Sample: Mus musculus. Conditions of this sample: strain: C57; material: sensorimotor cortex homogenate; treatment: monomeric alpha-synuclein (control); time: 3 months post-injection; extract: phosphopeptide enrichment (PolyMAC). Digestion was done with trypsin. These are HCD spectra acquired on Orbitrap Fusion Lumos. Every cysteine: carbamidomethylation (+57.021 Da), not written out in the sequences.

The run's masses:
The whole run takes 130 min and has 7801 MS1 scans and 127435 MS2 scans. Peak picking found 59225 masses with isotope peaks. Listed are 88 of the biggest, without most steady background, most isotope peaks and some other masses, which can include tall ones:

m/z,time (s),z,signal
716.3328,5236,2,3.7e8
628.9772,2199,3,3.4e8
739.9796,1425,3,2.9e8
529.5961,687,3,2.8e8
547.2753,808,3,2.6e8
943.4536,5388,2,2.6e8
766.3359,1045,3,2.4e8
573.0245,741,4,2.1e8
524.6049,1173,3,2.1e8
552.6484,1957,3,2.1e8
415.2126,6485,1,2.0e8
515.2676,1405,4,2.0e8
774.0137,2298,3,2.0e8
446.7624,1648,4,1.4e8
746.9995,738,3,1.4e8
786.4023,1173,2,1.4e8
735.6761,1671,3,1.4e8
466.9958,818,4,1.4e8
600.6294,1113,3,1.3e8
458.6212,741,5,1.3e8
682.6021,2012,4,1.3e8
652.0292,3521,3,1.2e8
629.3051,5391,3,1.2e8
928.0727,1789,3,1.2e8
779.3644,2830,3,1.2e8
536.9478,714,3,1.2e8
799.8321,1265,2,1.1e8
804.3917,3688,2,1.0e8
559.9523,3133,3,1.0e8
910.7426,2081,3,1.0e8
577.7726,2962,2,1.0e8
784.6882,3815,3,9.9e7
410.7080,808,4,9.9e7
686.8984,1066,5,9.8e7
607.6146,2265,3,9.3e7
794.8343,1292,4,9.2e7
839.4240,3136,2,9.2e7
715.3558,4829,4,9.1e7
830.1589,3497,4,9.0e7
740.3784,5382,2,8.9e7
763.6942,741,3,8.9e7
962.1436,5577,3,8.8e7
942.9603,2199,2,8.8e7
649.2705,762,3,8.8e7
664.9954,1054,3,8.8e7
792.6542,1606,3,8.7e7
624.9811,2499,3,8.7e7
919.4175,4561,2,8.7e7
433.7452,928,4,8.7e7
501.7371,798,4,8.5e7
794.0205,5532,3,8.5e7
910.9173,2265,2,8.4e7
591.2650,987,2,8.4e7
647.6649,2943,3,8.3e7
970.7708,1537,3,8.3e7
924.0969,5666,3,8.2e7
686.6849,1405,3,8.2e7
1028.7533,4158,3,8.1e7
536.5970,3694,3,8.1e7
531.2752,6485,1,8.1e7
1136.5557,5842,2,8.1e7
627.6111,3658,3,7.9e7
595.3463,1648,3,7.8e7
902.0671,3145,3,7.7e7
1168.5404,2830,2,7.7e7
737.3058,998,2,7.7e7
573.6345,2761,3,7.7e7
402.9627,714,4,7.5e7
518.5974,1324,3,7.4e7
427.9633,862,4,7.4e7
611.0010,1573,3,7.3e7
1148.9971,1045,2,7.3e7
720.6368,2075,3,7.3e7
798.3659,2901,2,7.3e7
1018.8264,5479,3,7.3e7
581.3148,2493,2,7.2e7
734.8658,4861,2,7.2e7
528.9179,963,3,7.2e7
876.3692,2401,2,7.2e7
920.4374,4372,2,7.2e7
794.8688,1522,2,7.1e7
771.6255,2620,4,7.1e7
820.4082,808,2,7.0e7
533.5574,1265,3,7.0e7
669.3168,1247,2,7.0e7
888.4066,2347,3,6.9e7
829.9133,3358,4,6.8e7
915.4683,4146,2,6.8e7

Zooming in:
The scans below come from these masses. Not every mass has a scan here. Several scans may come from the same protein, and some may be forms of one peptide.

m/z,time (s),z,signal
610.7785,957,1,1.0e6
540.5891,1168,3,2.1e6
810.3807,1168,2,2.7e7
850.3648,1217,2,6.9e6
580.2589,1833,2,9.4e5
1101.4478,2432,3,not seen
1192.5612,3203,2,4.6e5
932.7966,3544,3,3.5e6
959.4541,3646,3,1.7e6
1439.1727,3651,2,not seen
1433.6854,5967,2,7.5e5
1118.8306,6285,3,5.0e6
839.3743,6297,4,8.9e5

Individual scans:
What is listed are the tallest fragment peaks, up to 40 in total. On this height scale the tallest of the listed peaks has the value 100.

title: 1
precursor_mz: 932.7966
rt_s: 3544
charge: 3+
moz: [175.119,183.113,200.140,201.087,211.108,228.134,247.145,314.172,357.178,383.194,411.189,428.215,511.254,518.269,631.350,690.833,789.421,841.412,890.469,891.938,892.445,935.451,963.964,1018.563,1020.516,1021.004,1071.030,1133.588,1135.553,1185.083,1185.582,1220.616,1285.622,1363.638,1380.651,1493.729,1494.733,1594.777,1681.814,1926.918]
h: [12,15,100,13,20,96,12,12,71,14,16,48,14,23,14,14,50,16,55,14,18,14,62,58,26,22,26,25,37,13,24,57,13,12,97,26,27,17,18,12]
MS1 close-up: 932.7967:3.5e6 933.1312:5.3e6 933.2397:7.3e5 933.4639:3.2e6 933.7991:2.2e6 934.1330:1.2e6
Identified fragments: 175.119 [y(1)+]; 518.269 [y(4)+]; 631.350 [y(5)+]; 789.421 [y(7)+]; 890.469 [y(8)+]; 1018.563 [y(9)+]; 1133.588 [y(10)+]; 1220.616 [y(11)+]; 1380.651 [y(12)+]; 690.833 [y(12)++]; 1493.729 [y(13)+]; 1594.777 [y(14)+]; 1681.814 [y(15)+]; 841.412 [y(15)++]; 891.938 [y(16)++]; 935.451 [y(17)++]; 1926.918 [y(18)+]; 963.964 [y(18)++]; 1020.516 [y(19)++]; 1071.030 [y(20)++]; 1135.553 [y(21)++]; 1185.083 [y(22)++]; 228.134 [b(2)+]; 357.178 [b(3)+]; 428.215 [b(4)+]; 1363.638 [y(12)-NH3+]; 211.108 [b(2)-NH3+]; 411.189 [b(4)-NH3+]; 1285.622 [b(13)-H2O+]; 200.140 [a(2)+]; 201.087 [int. EA]; 314.172 [int. LEA]; 892.445 [y(16)++ M+1]; 1185.582 [y(22)++ M+1]; 1494.733 [y(13)+ M+1]
Possible peptides:
- NLEAVETLGSTSTICSDKTGTLTQNR | 99%
Protein: Sodium/potassium-transporting ATPase subunit alpha-3 (Atp1a3, Q6PIC6) (or a close relative)

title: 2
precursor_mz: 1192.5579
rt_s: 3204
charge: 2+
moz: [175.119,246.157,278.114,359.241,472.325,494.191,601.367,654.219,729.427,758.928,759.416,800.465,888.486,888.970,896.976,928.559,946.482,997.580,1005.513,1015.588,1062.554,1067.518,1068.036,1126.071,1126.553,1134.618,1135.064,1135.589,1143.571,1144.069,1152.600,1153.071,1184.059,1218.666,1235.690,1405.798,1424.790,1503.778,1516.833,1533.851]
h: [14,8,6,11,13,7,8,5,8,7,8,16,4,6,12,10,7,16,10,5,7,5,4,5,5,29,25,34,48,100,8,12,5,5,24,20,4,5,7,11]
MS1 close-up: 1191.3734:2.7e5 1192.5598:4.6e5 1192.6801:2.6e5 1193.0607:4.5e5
Identified fragments: 175.119 [y(1)+]; 246.157 [y(2)+]; 359.241 [y(3)+]; 472.325 [y(4)+]; 601.367 [y(5)+]; 729.427 [y(6)+]; 800.465 [y(7)+]; 928.559 [y(8)+]; 1015.588 [y(9)+]; 1503.778 [y(13)+]; 278.114 [b(2)+]; 494.191 [b(4)+]; 654.219 [b(5)+]; 997.580 [y(9)-H2O+]; 1235.690 [y(11)-H3PO4+]; 1405.798 [y(13)-H3PO4+]; 1533.851 [y(14)-H3PO4+]; 896.976 [y(16)-H3PO4++]; 1143.571 [p-H3PO4++]; 1144.069 [p-H3PO4++ M+1]
Possible peptides:
- YNTDCVQGLT[+79.9663]HSKAQEILAR | 70%
- YNTDCVQGLTHS[+79.9663]KAQEILAR | 30%
Positional isomers that this scan does not fully resolve.
Protein: Sodium/potassium-transporting ATPase subunit alpha-3 (Atp1a3, Q6PIC6)

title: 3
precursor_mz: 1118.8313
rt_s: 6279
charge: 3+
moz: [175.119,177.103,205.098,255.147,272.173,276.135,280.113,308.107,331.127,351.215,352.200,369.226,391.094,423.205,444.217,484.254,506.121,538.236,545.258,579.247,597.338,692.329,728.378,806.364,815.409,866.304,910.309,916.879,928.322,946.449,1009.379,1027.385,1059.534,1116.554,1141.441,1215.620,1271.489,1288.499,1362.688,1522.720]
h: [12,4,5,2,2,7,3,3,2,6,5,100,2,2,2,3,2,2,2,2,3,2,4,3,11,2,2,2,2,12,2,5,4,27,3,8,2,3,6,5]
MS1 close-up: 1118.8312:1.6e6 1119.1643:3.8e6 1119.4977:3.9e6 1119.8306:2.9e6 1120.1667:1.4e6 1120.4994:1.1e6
Identified fragments: 175.119 [y(1)+]; 272.173 [y(2)+]; 369.226 [y(3)+]; 484.254 [y(4)+]; 597.338 [y(5)+]; 728.378 [y(6)+]; 815.409 [y(7)+]; 946.449 [y(8)+]; 1059.534 [y(9)+]; 1116.554 [y(10)+]; 1215.620 [y(11)+]; 1362.688 [y(12)+]; 1522.720 [y(13)+]; 205.098 [b(2)+]; 276.135 [b(3)+]; 423.205 [b(4)+]; 538.236 [b(5)+]; 928.322 [b(8)+]; 1027.385 [b(9)+]; 1141.441 [b(10)+]; 1288.499 [b(11)+]; 255.147 [y(2)-NH3+]; 351.215 [y(3)-H2O+]; 352.200 [y(3)-NH3+]; 910.309 [b(8)-H2O+]; 1009.379 [b(9)-H2O+]; 177.103 [a(2)+]; 280.113 [int. CF-CO]; 308.107 [int. CF]; 331.127 [int. TDN]; 391.094 [int. DCD]; 506.121 [int. DCDD]
Possible peptides:
- GFAFDCDDVNFTTDNLCFVGLMSMIDPPR | 99%
Protein: Sodium/potassium-transporting ATPase subunit alpha-3 (Atp1a3, Q6PIC6)

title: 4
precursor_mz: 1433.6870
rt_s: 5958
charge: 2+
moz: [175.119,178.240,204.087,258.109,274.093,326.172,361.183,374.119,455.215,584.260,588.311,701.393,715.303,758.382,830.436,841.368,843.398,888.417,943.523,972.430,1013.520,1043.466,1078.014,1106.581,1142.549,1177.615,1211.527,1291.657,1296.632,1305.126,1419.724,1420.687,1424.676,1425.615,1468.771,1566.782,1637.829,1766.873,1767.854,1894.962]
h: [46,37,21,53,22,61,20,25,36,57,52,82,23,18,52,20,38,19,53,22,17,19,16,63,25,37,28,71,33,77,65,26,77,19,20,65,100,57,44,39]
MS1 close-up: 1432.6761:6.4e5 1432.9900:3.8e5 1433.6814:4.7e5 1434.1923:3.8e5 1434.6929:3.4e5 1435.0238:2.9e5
Identified fragments: 175.119 [y(1)+]; 361.183 [y(3)+]; 588.311 [y(6)+]; 701.393 [y(7)+]; 830.436 [y(8)+]; 943.523 [y(9)+]; 1106.581 [y(10)+]; 1177.615 [y(11)+]; 1291.657 [y(12)+]; 1419.724 [y(13)+]; 1566.782 [y(14)+]; 1637.829 [y(15)+]; 1766.873 [y(16)+]; 1894.962 [y(17)+]; 1013.520 [y(18)++]; 1078.014 [y(19)++]; 1142.549 [y(20)++]; 1305.126 [y(23)++]; 258.109 [b(2)+]; 841.368 [b(7)+]; 1296.632 [y(23)-NH3++]; 1211.527 [b(10)-H2O+]; 1424.676 [p-H2O++]; 326.172 [int. PLD]; 374.119 [int. DEE]; 455.215 [int. PLDE]; 584.260 [int. PLDEE]
Possible peptides:
- EQPLDEEMKEAFQNAYLELGGLGER | 99%
Protein: Sodium/potassium-transporting ATPase subunit alpha-3 (Atp1a3, Q6PIC6)

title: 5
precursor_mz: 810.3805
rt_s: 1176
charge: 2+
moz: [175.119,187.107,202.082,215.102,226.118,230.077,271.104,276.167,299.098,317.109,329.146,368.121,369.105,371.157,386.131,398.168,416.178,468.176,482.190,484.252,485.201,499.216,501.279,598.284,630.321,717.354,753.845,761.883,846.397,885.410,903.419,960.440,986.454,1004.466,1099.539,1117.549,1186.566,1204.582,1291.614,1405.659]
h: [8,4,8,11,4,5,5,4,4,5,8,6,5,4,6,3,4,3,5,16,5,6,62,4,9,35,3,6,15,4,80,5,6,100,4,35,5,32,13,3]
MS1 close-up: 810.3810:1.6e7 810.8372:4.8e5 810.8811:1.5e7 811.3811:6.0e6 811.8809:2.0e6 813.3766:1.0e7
Identified fragments: 175.119 [y(1)+]; 276.167 [y(2)+]; 501.279 [y(4)+]; 630.321 [y(5)+]; 846.397 [y(7)+]; 1004.466 [y(9)+]; 1117.549 [y(10)+]; 1204.582 [y(11)+]; 1291.614 [y(12)+]; 1405.659 [y(13)+]; 215.102 [b(2)+]; 329.146 [b(3)+]; 416.178 [b(4)+]; 484.252 [y(4)-NH3+]; 986.454 [y(9)-H2O+]; 1099.539 [y(10)-H2O+]; 1186.566 [y(11)-H2O+]; 398.168 [b(4)-H2O+]; 485.201 [b(5)-H2O+]; 598.284 [b(6)-H2O+]; 187.107 [a(2)+]; 202.082 [int. NS]; 226.118 [int. PQ]; 230.077 [int. DN]; 299.098 [int. DNS-H2O]; 317.109 [int. DNS]
Possible peptides:
- VDNSSLTGESEPQTR | 99%
Protein: Sodium/potassium-transporting ATPase subunit alpha-3 (Atp1a3, Q6PIC6) (or a close relative)

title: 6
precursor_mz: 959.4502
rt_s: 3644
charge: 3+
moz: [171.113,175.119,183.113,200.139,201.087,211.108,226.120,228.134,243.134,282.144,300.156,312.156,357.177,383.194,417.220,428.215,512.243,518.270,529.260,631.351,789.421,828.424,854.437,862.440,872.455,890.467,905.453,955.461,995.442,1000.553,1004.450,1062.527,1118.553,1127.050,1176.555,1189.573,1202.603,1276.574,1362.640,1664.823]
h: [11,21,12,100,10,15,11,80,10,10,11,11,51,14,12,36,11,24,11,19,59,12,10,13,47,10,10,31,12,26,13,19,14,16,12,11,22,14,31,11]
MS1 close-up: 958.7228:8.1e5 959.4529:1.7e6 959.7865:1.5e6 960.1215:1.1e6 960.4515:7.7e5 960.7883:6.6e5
Compared with scan 1, this peptide measures about 79.96 Da heavier. The peaks in common include that scan's b(2)+, b(3)+, b(4)+, y(1)+, y(4)+, y(5)+ and y(7)+.
Identified fragments: 175.119 [y(1)+]; 417.220 [y(3)+]; 518.270 [y(4)+]; 631.351 [y(5)+]; 789.421 [y(7)+]; 228.134 [b(2)+]; 357.177 [b(3)+]; 428.215 [b(4)+]; 872.455 [y(8)-H3PO4+]; 1000.553 [y(9)-H3PO4+]; 1362.640 [y(12)-H3PO4+]; 995.442 [y(18)-NH3++]; 211.108 [b(2)-NH3+]; 200.139 [a(2)+]; 171.113 [int. AV]; 201.087 [int. EA]; 243.134 [int. LE]; 282.144 [int. EAV-H2O]; 300.156 [int. EAV]
Possible peptides:
- NLEAVETLGSTSTICSDKT[+79.9663]GTLTQNR | 55%
- NLEAVETLGSTSTICS[+79.9663]DKTGTLTQNR | 20%
- NLEAVETLGSTSTICSDKTGT[+79.9663]LTQNR | 5%
Positional isomers that this scan does not fully resolve.
Protein: Sodium/potassium-transporting ATPase subunit alpha-3 (Atp1a3, Q6PIC6) (or a close relative)

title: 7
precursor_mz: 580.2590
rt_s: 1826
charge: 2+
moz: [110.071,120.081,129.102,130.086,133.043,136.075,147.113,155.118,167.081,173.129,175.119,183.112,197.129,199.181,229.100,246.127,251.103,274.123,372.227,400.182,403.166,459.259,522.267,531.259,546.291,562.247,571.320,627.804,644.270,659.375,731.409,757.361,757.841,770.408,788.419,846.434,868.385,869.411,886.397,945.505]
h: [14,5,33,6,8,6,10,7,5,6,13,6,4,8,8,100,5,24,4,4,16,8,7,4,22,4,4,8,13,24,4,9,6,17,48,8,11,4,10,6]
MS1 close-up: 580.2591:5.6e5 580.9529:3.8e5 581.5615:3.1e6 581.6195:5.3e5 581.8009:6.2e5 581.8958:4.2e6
Identified fragments: 147.113 [y(1)+]; 644.270 [y(6)+]; 757.361 [y(7)+]; 886.397 [y(8)+]; 274.123 [b(2)+]; 403.166 [b(3)+]; 129.102 [y(1)-H2O+]; 130.086 [y(1)-NH3+]; 372.227 [y(4)-H3PO4+]; 459.259 [y(5)-H3PO4+]; 546.291 [y(6)-H3PO4+]; 659.375 [y(7)-H3PO4+]; 788.419 [y(8)-H3PO4+]; 868.385 [y(8)-H2O+]; 133.043 [a(1)+]; 246.127 [a(2)+]
Possible peptides:
- CIELSSGS[+79.9663]VK | 75%
- CIELSS[+79.9663]GSVK | 20%
Positional isomers that this scan does not fully resolve.
Protein: Sodium/potassium-transporting ATPase subunit alpha-3 (Atp1a3, Q6PIC6)

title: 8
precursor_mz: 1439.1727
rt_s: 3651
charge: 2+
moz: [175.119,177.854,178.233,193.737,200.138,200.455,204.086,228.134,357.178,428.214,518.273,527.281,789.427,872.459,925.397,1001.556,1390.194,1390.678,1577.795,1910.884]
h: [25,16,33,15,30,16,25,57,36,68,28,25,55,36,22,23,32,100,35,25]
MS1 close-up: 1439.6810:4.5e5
Identified fragments: 175.119 [y(1)+]; 518.273 [y(4)+]; 789.427 [y(7)+]; 228.134 [b(2)+]; 357.178 [b(3)+]; 428.214 [b(4)+]; 527.281 [b(5)+]; 872.459 [y(8)-H3PO4+]; 200.138 [a(2)+]
Possible peptides:
- NLEAVETLGSTSTICSDKT[+79.9663]GTLTQNR selected as M+1 | 35%
- NLEAVETLGSTSTICS[+79.9663]DKTGTLTQNR selected as M+1 | 15%
- NLEAVETLGSTSTICSDKTGT[+79.9663]LTQNR selected as M+1 | 10%
- NLEAVETLGSTS[+79.9663]TICSDKTGTLTQNR selected as M+1 | 5%
Positional isomers that this scan does not fully resolve.
Protein: Sodium/potassium-transporting ATPase subunit alpha-3 (Atp1a3, Q6PIC6) (or a close relative), if the peptide is right

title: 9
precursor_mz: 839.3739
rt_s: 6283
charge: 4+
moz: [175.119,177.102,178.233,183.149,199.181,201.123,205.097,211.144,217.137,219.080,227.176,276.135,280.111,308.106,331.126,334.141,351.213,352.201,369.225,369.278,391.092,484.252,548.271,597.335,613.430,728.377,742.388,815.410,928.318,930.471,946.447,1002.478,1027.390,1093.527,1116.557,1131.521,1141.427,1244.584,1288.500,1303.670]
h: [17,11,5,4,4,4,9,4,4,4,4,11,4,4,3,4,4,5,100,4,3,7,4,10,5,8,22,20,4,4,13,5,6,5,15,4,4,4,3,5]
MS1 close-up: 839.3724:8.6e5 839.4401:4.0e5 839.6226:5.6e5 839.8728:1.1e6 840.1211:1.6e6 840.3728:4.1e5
Same neutral mass as scan 3, at another charge and at about the same time. Recurring here: scan 3's y(1)+, y(3)+, y(4)+, y(5)+, y(6)+, y(7)+, y(8)+ and y(10)+.
Identified fragments: 175.119 [y(1)+]; 369.225 [y(3)+]; 484.252 [y(4)+]; 597.335 [y(5)+]; 728.377 [y(6)+]; 815.410 [y(7)+]; 946.447 [y(8)+]; 1116.557 [y(10)+]; 205.097 [b(2)+]; 276.135 [b(3)+]; 928.318 [b(8)+]; 1027.390 [b(9)+]; 1141.427 [b(10)+]; 1288.500 [b(11)+]; 351.213 [y(3)-H2O+]; 352.201 [y(3)-NH3+]; 177.102 [a(2)+]; 219.080 [int. MS]; 280.111 [int. CF-CO]; 308.106 [int. CF]; 331.126 [int. TDN]; 334.141 [int. AFD]; 391.092 [int. DCD]
Possible peptides:
- GFAFDCDDVNFTTDNLCFVGLMSMIDPPR | 99%
Protein: Sodium/potassium-transporting ATPase subunit alpha-3 (Atp1a3, Q6PIC6)

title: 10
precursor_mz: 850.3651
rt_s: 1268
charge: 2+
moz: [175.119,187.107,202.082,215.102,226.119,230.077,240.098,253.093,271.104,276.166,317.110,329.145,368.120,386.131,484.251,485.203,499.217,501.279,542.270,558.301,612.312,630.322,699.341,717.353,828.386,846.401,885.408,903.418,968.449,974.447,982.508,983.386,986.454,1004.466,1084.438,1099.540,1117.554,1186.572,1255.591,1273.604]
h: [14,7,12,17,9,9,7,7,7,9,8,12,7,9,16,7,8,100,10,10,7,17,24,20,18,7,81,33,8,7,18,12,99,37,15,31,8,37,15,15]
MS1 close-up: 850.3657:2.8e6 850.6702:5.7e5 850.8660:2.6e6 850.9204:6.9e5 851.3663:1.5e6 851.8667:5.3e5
Against scan 5, this peptide measures about 79.97 Da heavier. Shared peaks include that scan's b(2)+, b(3)+, y(1)+, y(2)+, y(4)+ and y(5)+. Shifted by that mass: scan 5's y(9)+ to 1084.438.
Identified fragments: 175.119 [y(1)+]; 276.166 [y(2)+]; 501.279 [y(4)+]; 630.322 [y(5)+]; 983.386 [y(8)+]; 1084.438 [y(9)+]; 215.102 [b(2)+]; 329.145 [b(3)+]; 717.353 [b(7)+]; 903.418 [b(9)+]; 484.251 [y(4)-NH3+]; 612.312 [y(5)-H2O+]; 828.386 [y(7)-H3PO4+]; 986.454 [y(9)-H3PO4+]; 1099.540 [y(10)-H3PO4+]; 1186.572 [y(11)-H3PO4+]; 1273.604 [y(12)-H3PO4+]; 485.203 [b(5)-H2O+]; 699.341 [b(7)-H2O+]; 885.408 [b(9)-H2O+]; 187.107 [a(2)+]; 202.082 [int. NS]; 226.119 [int. PQ]; 230.077 [int. DN]; 317.110 [int. DNS]
Possible peptides:
- VDNSSLTGES[+79.9663]EPQTR | 70%
- VDNSSLT[+79.9663]GESEPQTR | 20%
- VDNSS[+79.9663]LTGESEPQTR | 10%
Positional isomers that this scan does not fully resolve.
Protein: Sodium/potassium-transporting ATPase subunit alpha-3 (Atp1a3, Q6PIC6) (or a close relative)

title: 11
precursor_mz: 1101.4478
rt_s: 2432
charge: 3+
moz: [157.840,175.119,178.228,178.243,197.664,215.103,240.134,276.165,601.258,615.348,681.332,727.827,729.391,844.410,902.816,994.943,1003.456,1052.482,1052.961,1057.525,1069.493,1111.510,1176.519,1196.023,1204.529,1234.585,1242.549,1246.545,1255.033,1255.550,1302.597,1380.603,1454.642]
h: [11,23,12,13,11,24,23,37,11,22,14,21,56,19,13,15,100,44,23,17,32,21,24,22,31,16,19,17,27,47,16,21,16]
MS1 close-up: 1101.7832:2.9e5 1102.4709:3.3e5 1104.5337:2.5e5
Identified fragments: 175.119 [y(1)+]; 276.165 [y(2)+]; 615.348 [y(5)+]; 729.391 [y(6)+]; 844.410 [y(7)+]; 1242.549 [y(10)+]; 1454.642 [y(12)+]; 727.827 [y(12)++]; 215.103 [b(2)+]; 1003.456 [y(17)-H3PO4++]; 1111.510 [y(19)-H3PO4++]; 1204.529 [y(21)-H3PO4++]; 1255.033 [y(22)-H3PO4++]
Possible peptides:
- VDNSS[+79.9663]LTGESEPQTRS[+79.9663]PDCTHDNPLETR | 35%
- VDNS[+79.9663]SLTGESEPQTRS[+79.9663]PDCTHDNPLETR | 30%
- VDNSSLT[+79.9663]GESEPQTRS[+79.9663]PDCTHDNPLETR | 15%
Positional isomers that this scan does not fully resolve.
Protein: Sodium/potassium-transporting ATPase subunit alpha-3 (Atp1a3, Q6PIC6), if the peptide is right

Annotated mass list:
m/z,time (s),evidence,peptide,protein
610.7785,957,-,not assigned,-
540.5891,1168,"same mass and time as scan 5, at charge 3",VDNSSLTGESEPQTR,Atp1a3 (or a close relative)
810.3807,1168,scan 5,VDNSSLTGESEPQTR,Atp1a3 (or a close relative)
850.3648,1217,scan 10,VDNSSLTGES[+79.9663]EPQTR (site uncertain),Atp1a3 (or a close relative)
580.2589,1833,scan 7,CIELSSGS[+79.9663]VK (site uncertain),Atp1a3
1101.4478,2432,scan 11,VDNSS[+79.9663]LTGESEPQTRS[+79.9663]PDCTHDNPLETR (only a guess),"Atp1a3, if the peptide is right"
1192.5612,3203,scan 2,YNTDCVQGLT[+79.9663]HSKAQEILAR (site uncertain),Atp1a3
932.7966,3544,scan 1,NLEAVETLGSTSTICSDKTGTLTQNR,Atp1a3 (or a close relative)
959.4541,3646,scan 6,NLEAVETLGSTSTICSDKT[+79.9663]GTLTQNR (site uncertain),Atp1a3 (or a close relative)
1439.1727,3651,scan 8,NLEAVETLGSTSTICSDKT[+79.9663]GTLTQNR selected as M+1 (only a guess),"Atp1a3 (or a close relative), if the peptide is right"
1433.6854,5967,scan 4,EQPLDEEMKEAFQNAYLELGGLGER,Atp1a3
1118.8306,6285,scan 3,GFAFDCDDVNFTTDNLCFVGLMSMIDPPR,Atp1a3
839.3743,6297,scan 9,GFAFDCDDVNFTTDNLCFVGLMSMIDPPR,Atp1a3

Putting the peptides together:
- Scans 1, 2, 3, 4, 5, 6, 7, 9 and 10: 6 peptides of Sodium/potassium-transporting ATPase subunit alpha-3 (Atp1a3, Q6PIC6). These scans cover residues 45-64, 203-217, 350-375, 449-458, 517-541 and 558-586 of its 1013 residues. 2 of the peptides could also come from a close relative. Scans 8 and 11 may belong here too.